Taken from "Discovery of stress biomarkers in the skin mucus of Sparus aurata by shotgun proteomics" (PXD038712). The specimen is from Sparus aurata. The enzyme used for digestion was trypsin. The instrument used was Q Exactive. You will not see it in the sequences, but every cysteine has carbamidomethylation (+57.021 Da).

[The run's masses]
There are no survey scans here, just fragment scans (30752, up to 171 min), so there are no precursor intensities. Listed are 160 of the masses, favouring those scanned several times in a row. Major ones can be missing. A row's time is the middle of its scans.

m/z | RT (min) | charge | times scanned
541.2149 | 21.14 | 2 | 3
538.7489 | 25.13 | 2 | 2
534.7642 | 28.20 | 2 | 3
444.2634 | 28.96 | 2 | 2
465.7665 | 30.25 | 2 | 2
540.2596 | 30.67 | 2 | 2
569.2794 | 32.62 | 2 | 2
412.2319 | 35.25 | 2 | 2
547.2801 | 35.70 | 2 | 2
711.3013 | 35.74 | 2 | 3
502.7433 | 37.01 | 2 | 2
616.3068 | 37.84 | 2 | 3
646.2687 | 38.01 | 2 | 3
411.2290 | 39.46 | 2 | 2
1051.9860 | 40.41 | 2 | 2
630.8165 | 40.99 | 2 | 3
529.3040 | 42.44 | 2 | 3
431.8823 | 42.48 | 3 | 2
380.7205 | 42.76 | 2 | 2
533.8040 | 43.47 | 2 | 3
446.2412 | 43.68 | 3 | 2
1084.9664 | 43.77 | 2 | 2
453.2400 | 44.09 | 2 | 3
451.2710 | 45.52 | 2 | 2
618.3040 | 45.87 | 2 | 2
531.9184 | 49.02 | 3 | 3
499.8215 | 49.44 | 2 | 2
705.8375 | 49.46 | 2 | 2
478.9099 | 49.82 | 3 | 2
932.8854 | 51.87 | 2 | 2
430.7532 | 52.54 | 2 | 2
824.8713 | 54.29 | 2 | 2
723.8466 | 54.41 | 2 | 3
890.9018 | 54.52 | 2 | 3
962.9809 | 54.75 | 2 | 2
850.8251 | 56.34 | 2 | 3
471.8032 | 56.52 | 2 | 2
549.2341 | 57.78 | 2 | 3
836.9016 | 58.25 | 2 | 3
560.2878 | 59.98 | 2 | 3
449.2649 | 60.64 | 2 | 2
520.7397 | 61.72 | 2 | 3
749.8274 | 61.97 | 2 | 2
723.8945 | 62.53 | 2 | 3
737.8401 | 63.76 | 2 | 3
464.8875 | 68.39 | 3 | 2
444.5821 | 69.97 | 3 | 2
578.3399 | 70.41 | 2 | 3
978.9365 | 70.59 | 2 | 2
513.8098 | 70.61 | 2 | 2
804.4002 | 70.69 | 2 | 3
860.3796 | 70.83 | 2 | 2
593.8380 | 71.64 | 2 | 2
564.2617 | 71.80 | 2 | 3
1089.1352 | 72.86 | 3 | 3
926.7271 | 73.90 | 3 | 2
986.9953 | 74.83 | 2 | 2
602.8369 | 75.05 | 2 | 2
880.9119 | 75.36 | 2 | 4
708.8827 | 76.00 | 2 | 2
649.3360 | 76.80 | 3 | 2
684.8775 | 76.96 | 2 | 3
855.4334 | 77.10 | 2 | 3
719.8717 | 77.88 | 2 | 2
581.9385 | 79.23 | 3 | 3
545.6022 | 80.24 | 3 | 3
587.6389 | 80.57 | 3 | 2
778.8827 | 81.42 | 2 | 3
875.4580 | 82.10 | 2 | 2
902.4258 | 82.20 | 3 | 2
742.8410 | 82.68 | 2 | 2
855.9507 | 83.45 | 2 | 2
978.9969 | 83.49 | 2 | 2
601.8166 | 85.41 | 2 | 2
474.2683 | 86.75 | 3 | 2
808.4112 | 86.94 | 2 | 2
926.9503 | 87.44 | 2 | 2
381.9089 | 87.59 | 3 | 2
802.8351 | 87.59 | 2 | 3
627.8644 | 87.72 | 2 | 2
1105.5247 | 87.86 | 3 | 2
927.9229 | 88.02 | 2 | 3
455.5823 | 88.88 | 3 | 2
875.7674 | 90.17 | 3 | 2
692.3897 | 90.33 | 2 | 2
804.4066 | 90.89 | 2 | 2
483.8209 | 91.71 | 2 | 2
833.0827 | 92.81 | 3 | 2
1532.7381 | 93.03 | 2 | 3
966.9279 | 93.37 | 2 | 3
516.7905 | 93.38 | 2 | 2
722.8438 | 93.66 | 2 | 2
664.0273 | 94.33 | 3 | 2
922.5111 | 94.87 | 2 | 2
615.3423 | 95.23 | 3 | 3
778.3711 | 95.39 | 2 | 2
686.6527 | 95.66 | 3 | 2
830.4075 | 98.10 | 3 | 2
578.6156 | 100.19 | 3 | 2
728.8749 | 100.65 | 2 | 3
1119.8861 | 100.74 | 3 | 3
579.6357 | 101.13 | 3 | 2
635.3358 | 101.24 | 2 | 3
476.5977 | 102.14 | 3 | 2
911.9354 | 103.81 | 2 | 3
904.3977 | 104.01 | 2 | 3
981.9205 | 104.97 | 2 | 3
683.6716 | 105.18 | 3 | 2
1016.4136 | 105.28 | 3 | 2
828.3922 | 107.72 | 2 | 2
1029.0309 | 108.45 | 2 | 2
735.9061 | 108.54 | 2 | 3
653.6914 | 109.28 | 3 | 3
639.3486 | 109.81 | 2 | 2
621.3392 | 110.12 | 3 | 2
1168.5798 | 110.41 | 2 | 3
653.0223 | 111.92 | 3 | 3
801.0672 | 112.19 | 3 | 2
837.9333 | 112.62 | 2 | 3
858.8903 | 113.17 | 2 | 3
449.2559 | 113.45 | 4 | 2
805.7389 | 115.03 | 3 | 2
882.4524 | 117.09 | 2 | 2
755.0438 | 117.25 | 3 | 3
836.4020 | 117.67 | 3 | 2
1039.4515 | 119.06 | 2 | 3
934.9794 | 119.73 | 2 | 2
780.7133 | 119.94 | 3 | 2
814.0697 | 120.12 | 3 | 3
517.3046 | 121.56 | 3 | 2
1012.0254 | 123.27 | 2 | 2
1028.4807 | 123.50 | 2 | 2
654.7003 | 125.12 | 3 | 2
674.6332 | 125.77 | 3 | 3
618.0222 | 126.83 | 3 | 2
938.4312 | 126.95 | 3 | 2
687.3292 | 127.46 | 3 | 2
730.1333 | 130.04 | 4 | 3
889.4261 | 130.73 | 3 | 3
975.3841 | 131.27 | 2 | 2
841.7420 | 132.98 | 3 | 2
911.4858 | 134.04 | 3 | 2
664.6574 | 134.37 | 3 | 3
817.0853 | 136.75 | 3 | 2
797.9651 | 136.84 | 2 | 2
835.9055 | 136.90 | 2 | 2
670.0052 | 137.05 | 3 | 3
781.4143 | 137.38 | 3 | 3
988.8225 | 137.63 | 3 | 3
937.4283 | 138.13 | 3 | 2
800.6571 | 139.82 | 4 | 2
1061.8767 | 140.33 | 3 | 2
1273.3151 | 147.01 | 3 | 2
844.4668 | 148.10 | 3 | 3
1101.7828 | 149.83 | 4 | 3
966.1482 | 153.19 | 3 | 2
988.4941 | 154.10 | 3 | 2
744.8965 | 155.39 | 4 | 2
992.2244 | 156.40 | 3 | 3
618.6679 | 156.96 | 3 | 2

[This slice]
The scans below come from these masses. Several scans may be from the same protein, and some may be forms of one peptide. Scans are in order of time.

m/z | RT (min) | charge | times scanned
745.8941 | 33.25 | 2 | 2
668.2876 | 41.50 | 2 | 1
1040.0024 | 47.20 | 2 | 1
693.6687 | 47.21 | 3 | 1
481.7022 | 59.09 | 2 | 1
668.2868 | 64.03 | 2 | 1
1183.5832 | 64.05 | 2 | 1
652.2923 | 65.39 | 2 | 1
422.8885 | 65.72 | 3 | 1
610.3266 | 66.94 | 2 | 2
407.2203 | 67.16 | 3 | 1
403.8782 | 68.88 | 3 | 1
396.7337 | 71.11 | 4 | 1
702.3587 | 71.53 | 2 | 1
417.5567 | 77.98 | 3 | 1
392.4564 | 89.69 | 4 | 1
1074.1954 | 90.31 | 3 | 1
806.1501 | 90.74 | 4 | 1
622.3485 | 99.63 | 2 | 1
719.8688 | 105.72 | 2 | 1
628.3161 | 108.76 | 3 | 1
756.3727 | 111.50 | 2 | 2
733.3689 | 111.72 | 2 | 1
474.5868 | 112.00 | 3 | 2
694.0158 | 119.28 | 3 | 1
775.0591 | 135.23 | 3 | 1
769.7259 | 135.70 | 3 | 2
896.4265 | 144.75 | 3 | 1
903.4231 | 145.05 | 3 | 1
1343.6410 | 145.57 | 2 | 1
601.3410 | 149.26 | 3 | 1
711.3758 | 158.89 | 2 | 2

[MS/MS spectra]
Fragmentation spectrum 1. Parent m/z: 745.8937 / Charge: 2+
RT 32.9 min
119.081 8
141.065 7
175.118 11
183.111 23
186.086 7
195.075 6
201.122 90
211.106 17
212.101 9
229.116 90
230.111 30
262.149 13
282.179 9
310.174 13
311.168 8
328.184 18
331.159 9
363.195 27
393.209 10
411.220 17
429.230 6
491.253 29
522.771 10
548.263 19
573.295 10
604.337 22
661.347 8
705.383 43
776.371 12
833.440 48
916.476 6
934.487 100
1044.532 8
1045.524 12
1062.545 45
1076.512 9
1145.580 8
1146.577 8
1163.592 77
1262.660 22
Peptide matches: {"EVVTQTQTLQTSR": "99%"}
From: a variant or close relative of Keratin, type I cytoskeletal 13-like (LOC115575999, A0A671WEC4)
Matched peaks:
- 175.118: y1
- 201.122: a2
- 211.106: b2-H2O
- 212.101: internal TQ-H2O
- 229.116: b2
- 230.111: internal TQ
- 262.149: y2
- 310.174: b3-H2O
- 328.184: b3
- 331.159: internal TQT
- 363.195: y3
- 411.220: b4-H2O
- 429.230: b4
- 491.253: y4
- 522.771: y9-H2O 2+
- 573.295: y10-H2O 2+
- 604.337: y5
- 705.383: y6
- 833.440: y7
- 916.476: y8-H2O
- 934.487: y8
- 1044.532: y9-H2O
- 1045.524: y9-NH3
- 1062.545: y9
- 1145.580: y10-H2O
- 1146.577: y10-H2O iso1
- 1163.592: y10
- 1262.660: y11

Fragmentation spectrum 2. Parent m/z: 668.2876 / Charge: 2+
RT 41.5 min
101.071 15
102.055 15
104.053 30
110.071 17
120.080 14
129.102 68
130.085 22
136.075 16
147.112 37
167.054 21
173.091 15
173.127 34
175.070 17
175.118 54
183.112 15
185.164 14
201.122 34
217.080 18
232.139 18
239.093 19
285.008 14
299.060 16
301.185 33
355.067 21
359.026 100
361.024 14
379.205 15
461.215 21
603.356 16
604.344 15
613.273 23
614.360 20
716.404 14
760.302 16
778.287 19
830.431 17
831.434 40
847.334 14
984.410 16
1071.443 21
Peptide matches: {"ISSGGSSM[+15.9949]SM[+15.9949]FGR": "99%"}
From: Keratin, type I cytoskeletal 13-like (LOC115575999, A0A671WEC4) (or a close relative)
Matched peaks:
- 104.053: imm. M
- 120.080: imm. F
- 173.127: a2
- 175.118: y1
- 183.112: b2-H2O
- 201.122: b2
- 232.139: y2
- 379.205: y3
- 613.273: y5
- 760.302: y6
- 847.334: y7
- 984.410: y10-CH4SO
- 1071.443: y11-CH4SO

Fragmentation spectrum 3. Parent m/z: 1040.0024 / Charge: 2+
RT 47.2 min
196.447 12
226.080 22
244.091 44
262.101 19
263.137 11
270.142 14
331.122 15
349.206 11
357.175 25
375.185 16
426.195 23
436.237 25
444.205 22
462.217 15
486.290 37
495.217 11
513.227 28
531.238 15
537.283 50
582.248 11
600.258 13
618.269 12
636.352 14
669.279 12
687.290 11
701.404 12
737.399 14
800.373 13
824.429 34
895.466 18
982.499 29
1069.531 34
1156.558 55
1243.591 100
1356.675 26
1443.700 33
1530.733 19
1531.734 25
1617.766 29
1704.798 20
Peptide matches: {"SSSLSSSSLSSSSASTVTSTTK": "99%"}
From: Keratin, type I cytoskeletal 13-like (LOC115575999, A0A671WEC4) (or a close relative)
Matched peaks:
- 244.091: b3-H2O
- 262.101: b3
- 349.206: y3
- 357.175: b4-H2O
- 375.185: b4
- 436.237: y4
- 444.205: b5-H2O
- 462.217: b5
- 531.238: b6-H2O
- 537.283: y5
- 618.269: b7-H2O
- 636.352: y6
- 737.399: y7
- 824.429: y8
- 895.466: y9
- 982.499: y10
- 1069.531: y11
- 1156.558: y12
- 1243.591: y13
- 1356.675: y14
- 1443.700: y15
- 1530.733: y16
- 1531.734: y16 iso1
- 1617.766: y17
- 1704.798: y18

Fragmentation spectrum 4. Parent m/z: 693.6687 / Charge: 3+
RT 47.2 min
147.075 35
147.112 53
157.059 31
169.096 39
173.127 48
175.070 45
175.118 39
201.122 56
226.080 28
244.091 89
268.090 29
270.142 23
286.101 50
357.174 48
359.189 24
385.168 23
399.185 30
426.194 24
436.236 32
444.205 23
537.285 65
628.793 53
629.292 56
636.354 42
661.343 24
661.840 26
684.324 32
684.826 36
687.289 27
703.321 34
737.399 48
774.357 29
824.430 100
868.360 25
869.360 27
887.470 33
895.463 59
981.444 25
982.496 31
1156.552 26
Same neutral mass as scan 3, at another charge and at about the same time. The peaks in common include that scan's y4, y5, y6, y7, y8, y9, y10 and y12.
Peptide matches: {"SSSLSSSSLSSSSASTVTSTTK": "90%"}
From: Keratin, type I cytoskeletal 13-like (LOC115575999, A0A671WEC4) (or a close relative)
Matched peaks:
- 147.075: a2
- 147.112: y1
- 157.059: b2-H2O
- 173.127: internal SL-CO
- 175.070: b2
- 201.122: internal SL
- 244.091: b3-H2O
- 357.174: b4-H2O
- 359.189: internal ASTV
- 436.236: y4
- 444.205: b5-H2O
- 537.285: y5
- 636.354: y6
- 737.399: y7
- 824.430: y8
- 895.463: y9
- 982.496: y10
- 1156.552: y12

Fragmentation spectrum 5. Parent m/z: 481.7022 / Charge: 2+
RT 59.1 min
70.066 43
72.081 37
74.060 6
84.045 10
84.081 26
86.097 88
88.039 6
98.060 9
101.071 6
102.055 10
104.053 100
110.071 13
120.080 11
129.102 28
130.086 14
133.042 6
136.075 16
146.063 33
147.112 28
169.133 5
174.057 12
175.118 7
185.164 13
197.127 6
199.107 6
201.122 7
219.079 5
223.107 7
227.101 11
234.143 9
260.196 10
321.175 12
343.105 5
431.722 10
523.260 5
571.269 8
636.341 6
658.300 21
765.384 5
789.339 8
Peptide matches: {"[+42.0106]-MMSSYSSK": "99%"}
From: Keratin, type I cytoskeletal 13-like (LOC115575999, A0A671WEC4) (or a close relative)
Matched peaks:
- 84.081: imm. K-NH3
- 104.053: imm. M
- 129.102: y1-H2O
- 130.086: y1-NH3
- 136.075: imm. Y
- 146.063: a1
- 147.112: y1
- 174.057: b1
- 234.143: y2
- 321.175: y3
- 571.269: y5
- 658.300: y6
- 789.339: y7

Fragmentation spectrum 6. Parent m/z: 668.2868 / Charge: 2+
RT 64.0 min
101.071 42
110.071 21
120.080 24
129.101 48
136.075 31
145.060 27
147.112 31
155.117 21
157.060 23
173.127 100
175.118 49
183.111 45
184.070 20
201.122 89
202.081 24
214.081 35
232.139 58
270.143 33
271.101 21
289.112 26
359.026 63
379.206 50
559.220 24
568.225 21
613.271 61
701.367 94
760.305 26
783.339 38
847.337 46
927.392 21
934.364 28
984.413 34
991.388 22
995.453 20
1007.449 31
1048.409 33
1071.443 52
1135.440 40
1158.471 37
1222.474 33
The same precursor as scan 2, but 23 min later. Recurring here: that scan's b2, y1, y2, y3, y5, y6 and y7.
Peptide matches: {"ISSGGSSM[+15.9949]SM[+15.9949]FGR": "99%"}
From: Keratin, type I cytoskeletal 13-like (LOC115575999, A0A671WEC4) (or a close relative)
Matched peaks:
- 120.080: imm. F
- 145.060: internal SG
- 173.127: a2
- 175.118: y1
- 183.111: b2-H2O
- 184.070: internal SGG-H2O
- 201.122: b2
- 202.081: internal SGG
- 232.139: y2
- 270.143: b3-H2O
- 289.112: internal SSGG
- 379.206: y3
- 559.220: y11-H2O 2+
- 568.225: y11 2+
- 613.271: y5
- 760.305: y6
- 783.339: y7-CH4SO
- 847.337: y7
- 927.392: y9-CH4SO
- 934.364: y8
- 984.413: y10-CH4SO
- 991.388: y9
- 1048.409: y10
- 1071.443: y11-CH4SO
- 1135.440: y11
- 1158.471: y12-CH4SO
- 1222.474: y12

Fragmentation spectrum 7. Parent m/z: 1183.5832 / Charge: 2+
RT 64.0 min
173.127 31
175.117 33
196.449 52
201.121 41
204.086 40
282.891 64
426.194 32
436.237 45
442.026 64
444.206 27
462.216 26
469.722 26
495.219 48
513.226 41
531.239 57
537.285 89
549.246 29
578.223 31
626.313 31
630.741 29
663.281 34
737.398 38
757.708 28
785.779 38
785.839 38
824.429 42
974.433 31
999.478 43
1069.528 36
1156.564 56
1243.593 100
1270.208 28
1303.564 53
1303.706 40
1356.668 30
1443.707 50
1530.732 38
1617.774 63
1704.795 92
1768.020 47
Against scan 3, this peptide measures about 287.16 Da heavier. Recurring here: that scan's y11, y12, y13, y14, y15, y16, y17 and y18.
Peptide matches: {"SISSSSLSSSSLSSSSASTVTSTTK": "90%"}
From: Keratin, type I cytoskeletal 13-like (LOC115575999, A0A671WEC4) (or a close relative)
Matched peaks:
- 173.127: a2
- 201.121: b2
- 436.237: y4
- 444.206: b5-H2O
- 462.216: b5
- 531.239: b6-H2O
- 537.285: y5
- 549.246: b6
- 737.398: y7
- 824.429: y8
- 1069.528: y11
- 1156.564: y12
- 1243.593: y13
- 1356.668: y14
- 1443.707: y15
- 1530.732: y16
- 1617.774: y17
- 1704.795: y18

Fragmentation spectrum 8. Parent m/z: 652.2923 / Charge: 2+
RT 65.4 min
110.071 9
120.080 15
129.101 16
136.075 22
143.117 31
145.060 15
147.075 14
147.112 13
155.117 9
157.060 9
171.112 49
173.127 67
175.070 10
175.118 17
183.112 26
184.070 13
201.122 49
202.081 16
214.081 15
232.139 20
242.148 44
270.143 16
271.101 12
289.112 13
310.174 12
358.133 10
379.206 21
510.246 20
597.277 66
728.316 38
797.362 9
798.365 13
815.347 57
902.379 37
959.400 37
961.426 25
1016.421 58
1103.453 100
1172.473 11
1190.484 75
Relative to scan 6, the neutral mass is about 31.99 Da lighter. The peaks in common include that scan's b2, y1, y2 and y3. Shifted by that mass: scan 6's y6 to 728.316, y7 to 815.347, y8 to 902.379, y9 to 959.400, y10 to 1016.421.
Peptide matches: {"ISSGGSSMSMFGR": "99%"}
From: Keratin, type I cytoskeletal 13-like (LOC115575999, A0A671WEC4) (or a close relative)
Matched peaks:
- 120.080: imm. F
- 145.060: internal SG
- 147.075: internal SS-CO
- 157.060: internal SS-H2O
- 173.127: a2
- 175.070: internal SS
- 175.118: y1
- 183.112: b2-H2O
- 184.070: internal SGG-H2O
- 201.122: b2
- 202.081: internal SGG
- 232.139: y2
- 270.143: b3-H2O
- 289.112: internal SSGG
- 379.206: y3
- 510.246: y4
- 597.277: y5
- 728.316: y6
- 815.347: y7
- 902.379: y8
- 959.400: y9
- 1016.421: y10
- 1103.453: y11
- 1172.473: y12-H2O
- 1190.484: y12

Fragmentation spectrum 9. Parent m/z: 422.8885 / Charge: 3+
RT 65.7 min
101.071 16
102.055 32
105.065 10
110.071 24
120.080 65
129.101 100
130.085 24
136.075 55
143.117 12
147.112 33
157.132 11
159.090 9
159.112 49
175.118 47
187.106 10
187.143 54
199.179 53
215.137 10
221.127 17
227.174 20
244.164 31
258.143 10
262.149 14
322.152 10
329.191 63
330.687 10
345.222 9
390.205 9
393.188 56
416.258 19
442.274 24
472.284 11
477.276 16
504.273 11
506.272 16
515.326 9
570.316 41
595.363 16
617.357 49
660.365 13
Peptide matches: {"LKFENELAM[+15.9949]R": "90%"}
From: Keratin, type I cytoskeletal 13-like (LOC115575999, A0A671WEC4) (or a close relative)
Matched peaks:
- 102.055: imm. E
- 120.080: imm. F
- 175.118: y1
- 322.152: y2
- 329.191: y3-CH4SO
- 393.188: y3
- 442.274: y4-CH4SO
- 506.272: y4

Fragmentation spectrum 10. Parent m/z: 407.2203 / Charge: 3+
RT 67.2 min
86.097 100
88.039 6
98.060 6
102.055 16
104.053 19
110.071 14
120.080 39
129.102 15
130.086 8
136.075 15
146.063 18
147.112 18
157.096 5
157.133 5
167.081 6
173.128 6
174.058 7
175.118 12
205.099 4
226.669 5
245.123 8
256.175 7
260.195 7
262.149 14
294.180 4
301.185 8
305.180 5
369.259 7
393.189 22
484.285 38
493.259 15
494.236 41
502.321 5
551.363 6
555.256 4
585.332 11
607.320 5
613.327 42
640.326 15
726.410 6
Peptide matches: {"RVLDELTMSR": "99%"}
From: Keratin, type I cytoskeletal 13-like (LOC115575999, A0A671WEC4) (or a close relative)
Matched peaks:
- 86.097: imm. L/I
- 88.039: imm. D
- 102.055: imm. E
- 104.053: imm. M
- 120.080: b2-NH3 2+
- 175.118: y1
- 245.123: y2-NH3
- 256.175: b2
- 262.149: y2
- 369.259: b3
- 393.189: y3
- 484.285: b4
- 494.236: y4
- 585.332: a5
- 607.320: y5
- 613.327: b5
- 726.410: b6

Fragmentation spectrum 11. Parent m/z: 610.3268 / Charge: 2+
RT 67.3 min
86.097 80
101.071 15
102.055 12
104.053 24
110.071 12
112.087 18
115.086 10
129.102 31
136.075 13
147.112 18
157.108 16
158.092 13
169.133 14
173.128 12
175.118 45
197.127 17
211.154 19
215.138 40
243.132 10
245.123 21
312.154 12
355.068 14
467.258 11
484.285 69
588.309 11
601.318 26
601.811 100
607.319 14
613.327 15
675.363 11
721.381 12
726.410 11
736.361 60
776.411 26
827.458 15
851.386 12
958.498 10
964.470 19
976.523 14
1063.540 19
Same neutral mass as scan 10, at another charge and at about the same time. Shared peaks include scan 10's b4, b5, b6, y1 and y5.
Peptide matches: {"RVLDELTMSR": "99%"}
From: Keratin, type I cytoskeletal 13-like (LOC115575999, A0A671WEC4) (or a close relative)
Matched peaks:
- 86.097: imm. L/I
- 102.055: imm. E
- 104.053: imm. M
- 112.087: imm. R-NH3
- 157.108: y1-H2O
- 158.092: y1-NH3
- 175.118: y1
- 197.127: internal LT-H2O
- 215.138: internal LT
- 243.132: internal EL
- 245.123: y2-NH3
- 467.258: b4-NH3
- 484.285: b4
- 601.318: precursor-H2O 2+
- 601.811: precursor-NH3 2+
- 607.319: y5
- 613.327: b5
- 726.410: b6
- 736.361: y6
- 827.458: b7
- 851.386: y7
- 958.498: b8
- 964.470: y8
- 1063.540: y9

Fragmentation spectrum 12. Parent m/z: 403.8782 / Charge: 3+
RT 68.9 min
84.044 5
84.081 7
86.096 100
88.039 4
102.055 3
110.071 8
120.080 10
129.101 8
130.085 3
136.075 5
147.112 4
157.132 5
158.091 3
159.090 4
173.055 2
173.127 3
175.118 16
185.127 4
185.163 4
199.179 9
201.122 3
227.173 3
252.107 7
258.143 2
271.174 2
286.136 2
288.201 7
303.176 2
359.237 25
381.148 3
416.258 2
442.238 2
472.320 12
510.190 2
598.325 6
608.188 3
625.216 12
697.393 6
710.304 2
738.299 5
Peptide matches: {"NHEEDLLALR": "99%"}
From: a variant or close relative of Keratin, type I cytoskeletal 13-like (LOC115575999, A0A671WEC4)
Matched peaks:
- 84.044: imm. E-H2O
- 86.096: imm. L/I
- 88.039: imm. D
- 102.055: imm. E
- 110.071: imm. H
- 157.132: internal LA-CO
- 158.091: y1-NH3
- 175.118: y1
- 185.127: internal LA
- 199.179: internal LL-CO
- 227.173: internal LL
- 252.107: b2
- 271.174: y2-NH3
- 288.201: y2
- 359.237: y3
- 381.148: b3
- 472.320: y4
- 510.190: b4
- 608.188: b5-NH3
- 625.216: b5
- 710.304: a6
- 738.299: b6

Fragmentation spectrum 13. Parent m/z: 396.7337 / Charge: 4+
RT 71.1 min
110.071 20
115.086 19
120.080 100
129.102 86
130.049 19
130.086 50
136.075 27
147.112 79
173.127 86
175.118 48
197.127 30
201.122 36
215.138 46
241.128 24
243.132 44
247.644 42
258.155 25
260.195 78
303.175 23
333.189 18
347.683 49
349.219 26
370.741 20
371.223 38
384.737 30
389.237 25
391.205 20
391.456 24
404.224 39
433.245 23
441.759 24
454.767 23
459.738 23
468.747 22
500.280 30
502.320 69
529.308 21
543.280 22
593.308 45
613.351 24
Peptide matches: {"VRKLEAANAELELK": "99%"}
From: Keratin, type I cytoskeletal 13-like (LOC115575999, A0A671WEC4) (or a close relative)
Matched peaks:
- 120.080: b2-NH3 2+
- 129.102: y1-H2O
- 130.086: y1-NH3
- 147.112: y1
- 260.195: y2
- 349.219: b6 2+
- 371.223: y3-H2O
- 384.737: b7 2+
- 389.237: y3
- 433.245: b8-NH3 2+
- 441.759: b8 2+
- 502.320: y4
- 613.351: y5-H2O

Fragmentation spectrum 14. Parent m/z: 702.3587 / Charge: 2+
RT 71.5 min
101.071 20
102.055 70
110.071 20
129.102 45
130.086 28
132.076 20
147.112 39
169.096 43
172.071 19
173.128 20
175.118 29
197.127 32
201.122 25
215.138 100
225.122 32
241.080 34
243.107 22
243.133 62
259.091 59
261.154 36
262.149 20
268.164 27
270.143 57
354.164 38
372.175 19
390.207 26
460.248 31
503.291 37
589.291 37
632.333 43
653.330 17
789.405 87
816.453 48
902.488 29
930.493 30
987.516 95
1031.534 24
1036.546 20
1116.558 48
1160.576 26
Peptide matches: {"SSLEGNLAEIQSR": "99%"}
From: a variant or close relative of Keratin, type I cytoskeletal 13-like (LOC115575999, A0A671WEC4)
Matched peaks:
- 101.071: imm. Q
- 102.055: imm. E
- 175.118: y1
- 262.149: y2
- 270.143: b3-H2O
- 390.207: y3
- 503.291: y4
- 632.333: y5
- 816.453: y7
- 930.493: y8
- 987.516: y9
- 1116.558: y10

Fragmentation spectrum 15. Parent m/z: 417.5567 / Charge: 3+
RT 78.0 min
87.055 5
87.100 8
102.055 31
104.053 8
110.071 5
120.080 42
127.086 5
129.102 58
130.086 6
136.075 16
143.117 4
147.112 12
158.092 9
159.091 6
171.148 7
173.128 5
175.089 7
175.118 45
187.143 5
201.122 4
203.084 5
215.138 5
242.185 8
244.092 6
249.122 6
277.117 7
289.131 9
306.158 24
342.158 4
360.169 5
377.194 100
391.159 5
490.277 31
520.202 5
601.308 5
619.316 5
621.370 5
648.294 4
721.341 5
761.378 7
Against scan 9, this peptide measures about 16.00 Da lighter. The peaks in common include that scan's y1. Shifted by that mass: scan 9's y2 to 306.158, y3 to 377.194, y4 to 490.277.
Peptide matches: {"LKFENELAMR": "98%"}
From: Keratin, type I cytoskeletal 13-like (LOC115575999, A0A671WEC4) (or a close relative)
Matched peaks:
- 87.055: imm. N
- 102.055: imm. E
- 104.053: imm. M
- 120.080: imm. F
- 158.092: y1-NH3
- 175.089: internal AM-CO
- 175.118: y1
- 203.084: internal AM
- 242.185: b2
- 244.092: internal EN
- 249.122: internal FE-CO
- 277.117: internal FE
- 289.131: y2-NH3
- 306.158: y2
- 360.169: y3-NH3
- 377.194: y3
- 391.159: internal FEN
- 490.277: y4
- 520.202: internal FENE
- 601.308: y5-H2O
- 619.316: y5
- 761.378: b6

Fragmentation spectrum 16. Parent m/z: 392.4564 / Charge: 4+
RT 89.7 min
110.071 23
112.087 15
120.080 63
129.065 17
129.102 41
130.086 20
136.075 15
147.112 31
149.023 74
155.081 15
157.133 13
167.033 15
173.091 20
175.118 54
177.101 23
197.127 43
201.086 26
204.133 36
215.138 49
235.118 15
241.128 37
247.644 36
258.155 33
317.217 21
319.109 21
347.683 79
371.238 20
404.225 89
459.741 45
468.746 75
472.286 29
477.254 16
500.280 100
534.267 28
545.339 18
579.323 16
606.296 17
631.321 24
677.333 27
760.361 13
Peptide matches: {"TRLEMEIAEYRR": "99%"}
From: Keratin, type I cytoskeletal 13-like (LOC115575999, A0A671WEC4) (or a close relative)
Matched peaks:
- 112.087: imm. R-NH3
- 136.075: imm. Y
- 173.091: internal AE-CO
- 175.118: y1
- 201.086: internal AE
- 241.128: b2-NH3
- 247.644: y3 2+
- 258.155: b2
- 347.683: y5 2+
- 371.238: b3
- 404.225: y6 2+
- 459.741: y7-H2O 2+
- 468.746: y7 2+
- 472.286: a4
- 477.254: y3-NH3
- 500.280: b4
- 534.267: y8 2+
- 606.296: y4-NH3
- 631.321: b5
- 677.333: y5-NH3
- 760.361: b6

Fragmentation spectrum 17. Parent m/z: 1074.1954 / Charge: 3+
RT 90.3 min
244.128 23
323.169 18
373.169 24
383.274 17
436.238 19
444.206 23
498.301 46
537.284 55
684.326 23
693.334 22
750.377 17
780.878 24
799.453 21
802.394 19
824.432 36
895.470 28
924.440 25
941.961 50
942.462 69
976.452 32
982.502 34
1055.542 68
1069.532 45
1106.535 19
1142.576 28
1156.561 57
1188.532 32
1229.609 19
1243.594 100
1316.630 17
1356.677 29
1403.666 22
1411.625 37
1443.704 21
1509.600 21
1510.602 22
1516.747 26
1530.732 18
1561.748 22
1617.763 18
Relative to scan 7, the neutral mass is about 854.41 Da heavier. The peaks in common include that scan's y8, y11, y12, y13, y14, y15, y16 and y17. Moved by the same mass: scan 7's b2 to 1055.542 (b11 here), b5 to 1316.630 (b14 here), b6 to 1403.666 (b15 here).
Peptide matches: {"RLLDGEGGGSISSSSLSSSSLSSSSASTVTSTTK": "99%"}
From: Keratin, type I cytoskeletal 13-like (LOC115575999, A0A671WEC4) (or a close relative)
Matched peaks:
- 383.274: b3
- 436.238: y4
- 498.301: b4
- 537.284: y5
- 693.334: b15-H2O 2+
- 802.394: b17 2+
- 824.432: y8
- 895.470: y9
- 924.440: b10-H2O
- 942.462: b10
- 982.502: y10
- 1055.542: b11
- 1069.532: y11
- 1142.576: b12
- 1156.561: y12
- 1229.609: b13
- 1243.594: y13
- 1316.630: b14
- 1356.677: y14
- 1403.666: b15
- 1443.704: y15
- 1516.747: b16
- 1530.732: y16
- 1617.763: y17

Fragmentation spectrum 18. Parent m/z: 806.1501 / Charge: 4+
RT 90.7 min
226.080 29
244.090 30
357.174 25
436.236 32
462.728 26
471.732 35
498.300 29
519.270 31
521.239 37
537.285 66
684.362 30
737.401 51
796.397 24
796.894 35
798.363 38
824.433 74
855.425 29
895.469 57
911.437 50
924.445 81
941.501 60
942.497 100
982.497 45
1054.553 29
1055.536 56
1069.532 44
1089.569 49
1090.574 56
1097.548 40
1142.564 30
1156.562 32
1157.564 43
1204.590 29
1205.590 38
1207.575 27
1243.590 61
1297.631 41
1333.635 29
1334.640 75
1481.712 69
Peptide matches: {"RLLDGEGGGSISSSSLSSSSLSSSSASTVTSTTK as its M+1 isotope": "90%"}
From: Keratin, type I cytoskeletal 13-like (LOC115575999, A0A671WEC4) (or a close relative)
Matched peaks:
- 226.080: internal GEG-H2O
- 244.090: internal GEG
- 436.236: y4
- 462.728: b10-H2O 2+
- 471.732: b10 2+
- 498.300: b4
- 519.270: y5-H2O
- 537.285: y5
- 684.362: b6
- 737.401: y7
- 824.433: y8
- 855.425: b9
- 895.469: y9
- 924.445: b10-H2O
- 982.497: y10
- 1055.536: b11
- 1069.532: y11
- 1142.564: b12
- 1156.562: y12
- 1157.564: y12 iso1
- 1243.590: y13

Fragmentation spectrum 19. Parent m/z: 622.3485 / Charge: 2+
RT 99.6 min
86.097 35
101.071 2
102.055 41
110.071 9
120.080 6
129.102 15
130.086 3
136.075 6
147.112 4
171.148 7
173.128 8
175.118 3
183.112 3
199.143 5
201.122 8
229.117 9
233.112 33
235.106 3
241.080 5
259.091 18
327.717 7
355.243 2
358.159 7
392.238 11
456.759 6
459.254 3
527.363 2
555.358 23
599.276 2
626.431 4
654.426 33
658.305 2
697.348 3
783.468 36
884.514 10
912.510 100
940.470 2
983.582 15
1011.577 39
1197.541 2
Peptide matches: {"RVVTVVEEVVD": "99%"}
From: a variant or close relative of Keratin, type I cytoskeletal 13-like (LOC115575999, A0A671WEC4)
Matched peaks:
- 102.055: imm. E
- 171.148: internal VV-CO
- 173.128: internal VT-CO
- 183.112: internal VT-H2O
- 199.143: internal VV
- 201.122: internal VT
- 229.117: internal VE
- 233.112: y2
- 241.080: internal EE-H2O
- 259.091: internal EE
- 327.717: b6 2+
- 355.243: b3
- 358.159: internal VEE
- 392.238: b7 2+
- 456.759: b8 2+
- 527.363: a5
- 555.358: b5
- 626.431: a6
- 654.426: b6
- 783.468: b7
- 884.514: a8
- 912.510: b8
- 983.582: a9
- 1011.577: b9

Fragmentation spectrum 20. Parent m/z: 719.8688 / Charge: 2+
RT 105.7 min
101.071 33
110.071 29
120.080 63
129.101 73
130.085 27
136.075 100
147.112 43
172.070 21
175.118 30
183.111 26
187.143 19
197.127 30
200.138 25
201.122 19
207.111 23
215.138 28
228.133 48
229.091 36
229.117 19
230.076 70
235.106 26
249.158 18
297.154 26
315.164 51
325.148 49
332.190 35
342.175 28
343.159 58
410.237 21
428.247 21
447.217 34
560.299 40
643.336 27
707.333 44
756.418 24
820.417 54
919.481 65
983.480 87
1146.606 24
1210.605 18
Peptide matches: {"IN[+0.9840]GGIYLM[+15.9949]IDNAK": "95%"}
From: Keratin, type I cytoskeletal 13-like (LOC115575999, A0A671WEC4) (or a close relative)
Matched peaks:
- 129.101: y1-H2O
- 130.085: y1-NH3
- 136.075: imm. Y
- 147.112: y1
- 200.138: y2-H2O
- 201.122: a2
- 228.133: internal GGI
- 229.117: b2
- 230.076: internal DN
- 315.164: y3-NH3
- 325.148: b4-H2O
- 332.190: y3
- 343.159: b4
- 447.217: y4
- 560.299: y5
- 643.336: y6-CH4SO
- 707.333: y6
- 756.418: y7-CH4SO
- 820.417: y7
- 919.481: y8-CH4SO
- 983.480: y8
- 1146.606: y11-CH4SO
- 1210.605: y11

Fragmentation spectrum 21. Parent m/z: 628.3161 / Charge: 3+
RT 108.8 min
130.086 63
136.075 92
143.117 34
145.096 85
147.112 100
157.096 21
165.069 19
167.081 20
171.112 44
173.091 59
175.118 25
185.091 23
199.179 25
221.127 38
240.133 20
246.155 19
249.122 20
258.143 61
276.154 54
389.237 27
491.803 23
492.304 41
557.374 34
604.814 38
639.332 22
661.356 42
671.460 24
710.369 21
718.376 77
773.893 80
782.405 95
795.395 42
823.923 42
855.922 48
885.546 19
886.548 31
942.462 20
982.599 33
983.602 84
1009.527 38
Peptide matches: {"ATM[+15.9949]QNLNDRLASYLEK": "99%"}
From: Keratin, type I cytoskeletal 13-like (LOC115575999, A0A671WEC4) (or a close relative)
Matched peaks:
- 130.086: y1-NH3
- 136.075: imm. Y
- 145.096: a2
- 147.112: y1
- 173.091: b2
- 258.143: y2-H2O
- 276.154: y2
- 389.237: y3
- 604.814: y10 2+
- 639.332: y5
- 661.356: y11 2+
- 710.369: y6
- 718.376: y12 2+
- 773.893: y13-NH3 2+
- 782.405: y13 2+
- 823.923: y14-CH4SO 2+
- 855.922: y14 2+

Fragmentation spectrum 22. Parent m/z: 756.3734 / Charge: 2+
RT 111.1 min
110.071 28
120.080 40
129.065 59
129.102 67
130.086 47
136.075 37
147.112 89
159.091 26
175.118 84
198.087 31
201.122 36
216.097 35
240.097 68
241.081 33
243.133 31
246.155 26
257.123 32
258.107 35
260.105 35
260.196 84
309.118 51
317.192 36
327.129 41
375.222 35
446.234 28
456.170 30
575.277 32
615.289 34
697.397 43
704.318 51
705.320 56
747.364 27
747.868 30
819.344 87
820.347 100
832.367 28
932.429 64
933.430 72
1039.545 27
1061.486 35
Peptide matches: {"QSQEYQM[+15.9949]LLDIK": "90%"}
From: Keratin, type I cytoskeletal 13-like (LOC115575999, A0A671WEC4) (or a close relative)
Matched peaks:
- 129.102: y1-H2O
- 130.086: y1-NH3
- 136.075: imm. Y
- 147.112: y1
- 198.087: b2-H2O
- 216.097: b2
- 260.196: y2
- 327.129: b3-NH3
- 375.222: y3
- 456.170: b4-NH3
- 747.364: precursor-H2O 2+
- 747.868: precursor-H2O 2+ iso1
- 1039.545: y8

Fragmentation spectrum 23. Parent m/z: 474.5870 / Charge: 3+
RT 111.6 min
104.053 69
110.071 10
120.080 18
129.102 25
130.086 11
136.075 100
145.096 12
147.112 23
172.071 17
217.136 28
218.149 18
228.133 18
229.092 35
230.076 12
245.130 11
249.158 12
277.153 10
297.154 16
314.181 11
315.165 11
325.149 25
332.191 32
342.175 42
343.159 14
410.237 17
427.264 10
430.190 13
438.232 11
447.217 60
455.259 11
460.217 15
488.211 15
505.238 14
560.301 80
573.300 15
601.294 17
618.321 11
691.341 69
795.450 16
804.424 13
Against scan 20, the neutral mass is about 16.98 Da lighter. The peaks in common include scan 20's y1, y3, y4 and y5.
Peptide matches: {"INGGIYLMIDNAK": "99%"}
From: Keratin, type I cytoskeletal 13-like (LOC115575999, A0A671WEC4) (or a close relative)
Matched peaks:
- 104.053: imm. M
- 129.102: y1-H2O
- 130.086: y1-NH3
- 136.075: imm. Y
- 147.112: y1
- 172.071: internal NG
- 217.136: internal LM-CO
- 218.149: y2
- 228.133: b2
- 229.092: internal NGG
- 230.076: internal DN
- 245.130: internal LM
- 249.158: internal IY-CO
- 277.153: internal IY
- 314.181: y3-H2O
- 315.165: y3-NH3
- 325.149: b4-NH3
- 332.191: y3
- 342.175: b4
- 343.159: internal IDN
- 427.264: a5
- 430.190: y4-NH3
- 438.232: b5-NH3
- 447.217: y4
- 455.259: b5
- 560.301: y5
- 601.294: b6-NH3
- 618.321: b6
- 691.341: y6
- 804.424: y7

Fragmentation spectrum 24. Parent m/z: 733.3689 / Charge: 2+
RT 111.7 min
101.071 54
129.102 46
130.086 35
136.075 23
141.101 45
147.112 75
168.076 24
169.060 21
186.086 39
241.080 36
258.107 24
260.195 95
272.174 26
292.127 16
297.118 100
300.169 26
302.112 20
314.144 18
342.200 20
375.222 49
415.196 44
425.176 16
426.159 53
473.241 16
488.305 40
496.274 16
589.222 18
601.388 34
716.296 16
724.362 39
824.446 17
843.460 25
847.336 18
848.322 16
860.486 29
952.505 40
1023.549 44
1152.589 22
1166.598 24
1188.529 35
Peptide matches: {"QGQEYQMLLDIK": "99%"}
From: a variant or close relative of Keratin, type I cytoskeletal 13-like (LOC115575999, A0A671WEC4)
Matched peaks:
- 101.071: a1
- 129.102: y1-H2O
- 130.086: y1-NH3
- 136.075: imm. Y
- 147.112: y1
- 168.076: b2-H2O
- 169.060: b2-NH3
- 186.086: b2
- 258.107: internal QE
- 260.195: y2
- 292.127: internal YQ
- 297.118: b3-NH3
- 314.144: b3
- 342.200: internal LLD
- 375.222: y3
- 425.176: b4-H2O
- 426.159: b4-NH3
- 473.241: internal MLLD
- 488.305: y4
- 589.222: b5-NH3
- 601.388: y5
- 716.296: b6-H2O
- 724.362: precursor-H2O 2+
- 843.460: y7-NH3
- 847.336: b7-H2O
- 848.322: b7-NH3
- 860.486: y7
- 1023.549: y8
- 1152.589: y9
- 1188.529: b10-H2O

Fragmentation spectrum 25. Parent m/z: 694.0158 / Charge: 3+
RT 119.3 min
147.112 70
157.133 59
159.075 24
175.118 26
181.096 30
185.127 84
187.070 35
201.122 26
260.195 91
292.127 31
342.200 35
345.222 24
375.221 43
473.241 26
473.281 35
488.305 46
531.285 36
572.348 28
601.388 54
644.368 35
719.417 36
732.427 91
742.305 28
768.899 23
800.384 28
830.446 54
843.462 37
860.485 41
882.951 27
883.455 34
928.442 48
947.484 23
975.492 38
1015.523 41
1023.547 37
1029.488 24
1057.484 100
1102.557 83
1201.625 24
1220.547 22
Against scan 22, this peptide measures about 568.29 Da heavier. The peaks in common include that scan's y1, y2 and y3.
Peptide matches: {"ADLERQSQEYQMLLDIK": "99%"}
From: Keratin, type I cytoskeletal 13-like (LOC115575999, A0A671WEC4) (or a close relative)
Matched peaks:
- 147.112: y1
- 159.075: a2
- 187.070: b2
- 260.195: y2
- 292.127: internal YQ
- 342.200: internal LLD
- 375.221: y3
- 473.241: internal MLLD
- 488.305: y4
- 601.388: y5
- 732.427: y6
- 800.384: b7
- 843.462: y7-NH3
- 860.485: y7
- 928.442: b8
- 947.484: y15 2+
- 1023.547: y8
- 1029.488: a9
- 1057.484: b9
- 1220.547: b10

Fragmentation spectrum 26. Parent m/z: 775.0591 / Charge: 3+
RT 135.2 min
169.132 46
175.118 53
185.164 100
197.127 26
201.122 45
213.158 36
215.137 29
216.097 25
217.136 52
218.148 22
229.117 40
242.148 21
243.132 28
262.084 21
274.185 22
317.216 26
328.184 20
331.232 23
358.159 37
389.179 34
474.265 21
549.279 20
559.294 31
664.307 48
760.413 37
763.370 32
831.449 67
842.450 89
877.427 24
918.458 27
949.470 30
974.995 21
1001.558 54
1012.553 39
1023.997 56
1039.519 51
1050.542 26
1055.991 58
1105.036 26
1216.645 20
Peptide matches: {"VLDELTMSRSDLEM[+15.9949]QIEGLK": "45%", "VLDELTM[+15.9949]SRSDLEMQIEGLK": "15%", "LMELYERLEELDADKAEVR as its M+1 isotope": "10%"}
From: Keratin, type I cytoskeletal 13-like (LOC115575999, A0A671WEC4) (or a close relative), if the peptide is right
Matched peaks (top candidate):
- 185.164: a2
- 213.158: b2
- 317.216: y3
- 328.184: b3
- 877.427: y15 2+
- 1012.553: y9-CH4SO
- 1023.997: y18-CH4SO 2+
- 1055.991: y18 2+

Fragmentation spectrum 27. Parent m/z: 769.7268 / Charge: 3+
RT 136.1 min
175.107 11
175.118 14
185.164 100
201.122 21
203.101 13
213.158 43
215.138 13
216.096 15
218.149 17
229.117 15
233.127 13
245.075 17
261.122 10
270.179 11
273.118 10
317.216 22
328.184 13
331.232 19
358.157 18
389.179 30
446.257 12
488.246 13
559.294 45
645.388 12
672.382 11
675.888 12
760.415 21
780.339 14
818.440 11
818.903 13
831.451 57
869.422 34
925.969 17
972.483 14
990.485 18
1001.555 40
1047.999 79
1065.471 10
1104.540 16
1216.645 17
Peptide matches: {"VLDELTMSRSDLEMQIEGLK": "90%"}
From: Keratin, type I cytoskeletal 13-like (LOC115575999, A0A671WEC4) (or a close relative)
Matched peaks:
- 185.164: a2
- 201.122: internal LD-CO
- 213.158: b2
- 215.138: internal LT
- 229.117: internal LD
- 245.075: internal DE
- 317.216: y3
- 328.184: b3
- 358.157: internal LDE
- 446.257: y4
- 818.440: y7
- 818.903: y14 2+
- 869.422: y15 2+
- 925.969: y16 2+
- 990.485: y17 2+
- 1047.999: y18 2+
- 1104.540: y19 2+

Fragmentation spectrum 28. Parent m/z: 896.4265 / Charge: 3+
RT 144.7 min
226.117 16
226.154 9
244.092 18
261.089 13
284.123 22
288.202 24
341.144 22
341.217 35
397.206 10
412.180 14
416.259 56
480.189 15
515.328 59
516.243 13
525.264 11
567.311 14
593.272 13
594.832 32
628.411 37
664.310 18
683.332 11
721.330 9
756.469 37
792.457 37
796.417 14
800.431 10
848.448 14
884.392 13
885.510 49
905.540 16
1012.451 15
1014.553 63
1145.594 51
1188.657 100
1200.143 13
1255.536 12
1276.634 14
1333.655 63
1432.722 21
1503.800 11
Peptide matches: {"YGMQLAGYQN[+0.9840]QVGMMEEQLVQLR": "75%", "YGMQLAGYQNQ[+0.9840]VGMMEEQLVQLR": "20%"}
The doubt is over which residue is modified.
From: Keratin, type I cytoskeletal 13-like (LOC115575999, A0A671WEC4) (or a close relative)
Matched peaks (top candidate):
- 244.092: internal QN[+0.9840]
- 261.089: internal ME
- 288.202: y2
- 341.217: internal QLV
- 416.259: y3
- 480.189: b4
- 515.328: y4
- 593.272: b5
- 628.411: y5
- 664.310: b6
- 721.330: b7
- 756.469: y6
- 884.392: b8
- 885.510: y7
- 1012.451: b9
- 1014.553: y8
- 1145.594: y9
- 1255.536: b11
- 1276.634: y10
- 1333.655: y11
- 1432.722: y12

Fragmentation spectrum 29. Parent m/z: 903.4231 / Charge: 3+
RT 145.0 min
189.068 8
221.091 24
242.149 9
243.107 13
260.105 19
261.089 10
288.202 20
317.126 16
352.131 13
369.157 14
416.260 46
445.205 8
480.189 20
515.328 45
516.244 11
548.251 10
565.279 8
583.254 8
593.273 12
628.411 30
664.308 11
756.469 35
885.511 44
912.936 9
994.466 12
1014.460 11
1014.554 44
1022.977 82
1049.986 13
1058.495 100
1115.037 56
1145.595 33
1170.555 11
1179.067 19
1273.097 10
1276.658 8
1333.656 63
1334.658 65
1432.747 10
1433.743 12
Peptide matches: not identified

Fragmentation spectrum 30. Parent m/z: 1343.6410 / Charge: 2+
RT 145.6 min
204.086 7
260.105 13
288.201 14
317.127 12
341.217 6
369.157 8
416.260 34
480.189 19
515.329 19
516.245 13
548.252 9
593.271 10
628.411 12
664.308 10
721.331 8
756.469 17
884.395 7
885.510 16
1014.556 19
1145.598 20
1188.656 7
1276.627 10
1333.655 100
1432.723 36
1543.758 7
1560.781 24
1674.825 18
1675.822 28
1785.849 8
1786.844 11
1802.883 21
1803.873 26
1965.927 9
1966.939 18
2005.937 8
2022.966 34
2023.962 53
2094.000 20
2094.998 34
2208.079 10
Peptide matches: {"YGMQLAGYQNQVGMMEEQLVQLR": "99%"}
From: Keratin, type I cytoskeletal 13-like (LOC115575999, A0A671WEC4) (or a close relative)
Matched peaks:
- 260.105: internal MQ
- 288.201: y2
- 317.127: internal GMQ
- 341.217: internal QLV
- 416.260: y3
- 480.189: b4
- 515.329: y4
- 593.271: b5
- 628.411: y5
- 664.308: b6
- 721.331: b7
- 756.469: y6
- 884.395: b8
- 885.510: y7
- 1014.556: y8
- 1145.598: y9
- 1276.627: y10
- 1333.655: y11
- 1432.723: y12
- 1543.758: y13-NH3
- 1560.781: y13
- 1674.825: y14
- 1675.822: y14 iso1
- 1785.849: y15-NH3
- 1786.844: y15-NH3 iso1
- 1802.883: y15
- 1803.873: y15 iso1
- 1965.927: y16
- 1966.939: y16 iso1
- 2005.937: y17-NH3
- 2022.966: y17
- 2023.962: y17 iso1
- 2094.000: y18
- 2094.998: y18 iso1

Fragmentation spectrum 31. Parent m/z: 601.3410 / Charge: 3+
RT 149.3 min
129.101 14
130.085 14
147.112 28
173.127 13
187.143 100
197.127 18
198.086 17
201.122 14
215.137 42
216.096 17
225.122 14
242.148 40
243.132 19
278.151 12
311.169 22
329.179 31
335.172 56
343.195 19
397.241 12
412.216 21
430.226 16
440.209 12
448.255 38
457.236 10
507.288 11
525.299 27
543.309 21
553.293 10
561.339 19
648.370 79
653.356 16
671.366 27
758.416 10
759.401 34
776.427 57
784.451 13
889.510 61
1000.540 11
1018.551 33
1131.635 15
Peptide matches: {"TLQSLQIELQSLLGMK": "99%"}
From: a variant or close relative of Keratin, type I cytoskeletal 13-like (LOC115575999, A0A671WEC4)
Matched peaks:
- 129.101: y1-H2O
- 130.085: y1-NH3
- 147.112: y1
- 173.127: internal SL-CO
- 187.143: a2
- 197.127: b2-H2O
- 198.086: internal QS-H2O
- 201.122: internal SL
- 215.137: b2
- 216.096: internal QS
- 225.122: internal IE-H2O
- 242.148: internal LQ
- 243.132: internal IE
- 278.151: y2
- 311.169: internal LQS-H2O
- 329.179: internal LQS
- 335.172: y3
- 343.195: b3
- 412.216: b4-H2O
- 430.226: b4
- 448.255: y4
- 457.236: internal QSLQ
- 525.299: b5-H2O
- 543.309: b5
- 561.339: y5
- 648.370: y6
- 653.356: b6-H2O
- 671.366: b6
- 758.416: y7-H2O
- 759.401: y7-NH3
- 776.427: y7
- 784.451: b7
- 889.510: y8
- 1000.540: y9-H2O
- 1018.551: y9
- 1131.635: y10

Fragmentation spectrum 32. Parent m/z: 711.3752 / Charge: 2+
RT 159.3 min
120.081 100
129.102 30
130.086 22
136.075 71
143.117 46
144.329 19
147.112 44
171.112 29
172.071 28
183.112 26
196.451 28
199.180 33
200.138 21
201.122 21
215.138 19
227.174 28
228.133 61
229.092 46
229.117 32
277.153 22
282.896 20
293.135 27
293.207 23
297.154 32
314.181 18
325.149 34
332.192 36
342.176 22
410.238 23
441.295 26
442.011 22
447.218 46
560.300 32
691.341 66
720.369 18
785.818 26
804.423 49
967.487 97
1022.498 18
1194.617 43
Same neutral mass as scan 23, at another charge, but 48 min later. Recurring here: scan 23's b2, b4, y1, y3, y4, y5, y6 and y7.
Peptide matches: {"INGGIYLMIDNAK": "99%"}
From: Keratin, type I cytoskeletal 13-like (LOC115575999, A0A671WEC4) (or a close relative)
Matched peaks:
- 129.102: y1-H2O
- 130.086: y1-NH3
- 136.075: imm. Y
- 143.117: internal GI-CO
- 147.112: y1
- 171.112: internal GI
- 172.071: internal NG
- 200.138: a2
- 201.122: y2-NH3
- 228.133: b2
- 229.092: internal NGG
- 229.117: internal ID
- 277.153: internal IY
- 314.181: y3-H2O
- 325.149: b4-NH3
- 332.192: y3
- 342.176: b4
- 447.218: y4
- 560.300: y5
- 691.341: y6
- 804.423: y7
- 967.487: y8
- 1194.617: y11

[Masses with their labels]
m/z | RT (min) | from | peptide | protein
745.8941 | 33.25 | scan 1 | EVVTQTQTLQTSR | a variant or close relative of Keratin, type I cytoskeletal 13-like (A0A671WEC4)
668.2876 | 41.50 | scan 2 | ISSGGSSM[+15.9949]SM[+15.9949]FGR | Keratin, type I cytoskeletal 13-like (A0A671WEC4) (or a close relative)
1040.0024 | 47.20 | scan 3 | SSSLSSSSLSSSSASTVTSTTK | Keratin, type I cytoskeletal 13-like (A0A671WEC4) (or a close relative)
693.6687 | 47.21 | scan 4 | SSSLSSSSLSSSSASTVTSTTK | Keratin, type I cytoskeletal 13-like (A0A671WEC4) (or a close relative)
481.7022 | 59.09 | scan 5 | [+42.0106]-MMSSYSSK | Keratin, type I cytoskeletal 13-like (A0A671WEC4) (or a close relative)
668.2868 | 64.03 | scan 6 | ISSGGSSM[+15.9949]SM[+15.9949]FGR | Keratin, type I cytoskeletal 13-like (A0A671WEC4) (or a close relative)
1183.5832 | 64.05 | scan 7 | SISSSSLSSSSLSSSSASTVTSTTK | Keratin, type I cytoskeletal 13-like (A0A671WEC4) (or a close relative)
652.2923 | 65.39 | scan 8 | ISSGGSSMSMFGR | Keratin, type I cytoskeletal 13-like (A0A671WEC4) (or a close relative)
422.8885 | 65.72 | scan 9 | LKFENELAM[+15.9949]R | Keratin, type I cytoskeletal 13-like (A0A671WEC4) (or a close relative)
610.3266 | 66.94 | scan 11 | RVLDELTMSR | Keratin, type I cytoskeletal 13-like (A0A671WEC4) (or a close relative)
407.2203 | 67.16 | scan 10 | RVLDELTMSR | Keratin, type I cytoskeletal 13-like (A0A671WEC4) (or a close relative)
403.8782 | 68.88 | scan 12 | NHEEDLLALR | a variant or close relative of Keratin, type I cytoskeletal 13-like (A0A671WEC4)
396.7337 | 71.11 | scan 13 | VRKLEAANAELELK | Keratin, type I cytoskeletal 13-like (A0A671WEC4) (or a close relative)
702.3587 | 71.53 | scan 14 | SSLEGNLAEIQSR | a variant or close relative of Keratin, type I cytoskeletal 13-like (A0A671WEC4)
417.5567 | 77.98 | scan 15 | LKFENELAMR | Keratin, type I cytoskeletal 13-like (A0A671WEC4) (or a close relative)
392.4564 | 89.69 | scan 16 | TRLEMEIAEYRR | Keratin, type I cytoskeletal 13-like (A0A671WEC4) (or a close relative)
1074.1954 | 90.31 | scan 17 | RLLDGEGGGSISSSSLSSSSLSSSSASTVTSTTK | Keratin, type I cytoskeletal 13-like (A0A671WEC4) (or a close relative)
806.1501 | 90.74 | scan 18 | RLLDGEGGGSISSSSLSSSSLSSSSASTVTSTTK as its M+1 isotope | Keratin, type I cytoskeletal 13-like (A0A671WEC4) (or a close relative)
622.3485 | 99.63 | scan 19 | RVVTVVEEVVD | a variant or close relative of Keratin, type I cytoskeletal 13-like (A0A671WEC4)
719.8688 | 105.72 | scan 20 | IN[+0.9840]GGIYLM[+15.9949]IDNAK | Keratin, type I cytoskeletal 13-like (A0A671WEC4) (or a close relative)
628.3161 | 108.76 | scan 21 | ATM[+15.9949]QNLNDRLASYLEK | Keratin, type I cytoskeletal 13-like (A0A671WEC4) (or a close relative)
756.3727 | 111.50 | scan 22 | QSQEYQM[+15.9949]LLDIK | Keratin, type I cytoskeletal 13-like (A0A671WEC4) (or a close relative)
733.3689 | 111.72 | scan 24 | QGQEYQMLLDIK | a variant or close relative of Keratin, type I cytoskeletal 13-like (A0A671WEC4)
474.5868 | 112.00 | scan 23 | INGGIYLMIDNAK | Keratin, type I cytoskeletal 13-like (A0A671WEC4) (or a close relative)
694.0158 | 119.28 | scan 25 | ADLERQSQEYQMLLDIK | Keratin, type I cytoskeletal 13-like (A0A671WEC4) (or a close relative)
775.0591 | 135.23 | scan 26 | VLDELTMSRSDLEM[+15.9949]QIEGLK (only a guess) | Keratin, type I cytoskeletal 13-like (A0A671WEC4) (or a close relative), if the peptide is right
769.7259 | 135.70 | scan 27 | VLDELTMSRSDLEMQIEGLK | Keratin, type I cytoskeletal 13-like (A0A671WEC4) (or a close relative)
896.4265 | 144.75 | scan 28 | YGMQLAGYQN[+0.9840]QVGMMEEQLVQLR (site uncertain) | Keratin, type I cytoskeletal 13-like (A0A671WEC4) (or a close relative)
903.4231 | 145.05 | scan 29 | unknown | -
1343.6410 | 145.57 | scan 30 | YGMQLAGYQNQVGMMEEQLVQLR | Keratin, type I cytoskeletal 13-like (A0A671WEC4) (or a close relative)
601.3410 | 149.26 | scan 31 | TLQSLQIELQSLLGMK | a variant or close relative of Keratin, type I cytoskeletal 13-like (A0A671WEC4)
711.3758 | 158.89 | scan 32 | INGGIYLMIDNAK | Keratin, type I cytoskeletal 13-like (A0A671WEC4) (or a close relative)

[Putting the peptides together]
- Scans 1, 2, 3, 4, 5, 6, 7, 8, 9, 10, 11, 12, 13, 14, 15, 16, 17, 18, 19, 20, 21, 22, 23, 24, 25, 27, 28, 30, 31 and 32: 21 peptides of Keratin, type I cytoskeletal 13-like (LOC115575999, A0A671WEC4) or of its close relatives. Scan 26 may belong here too.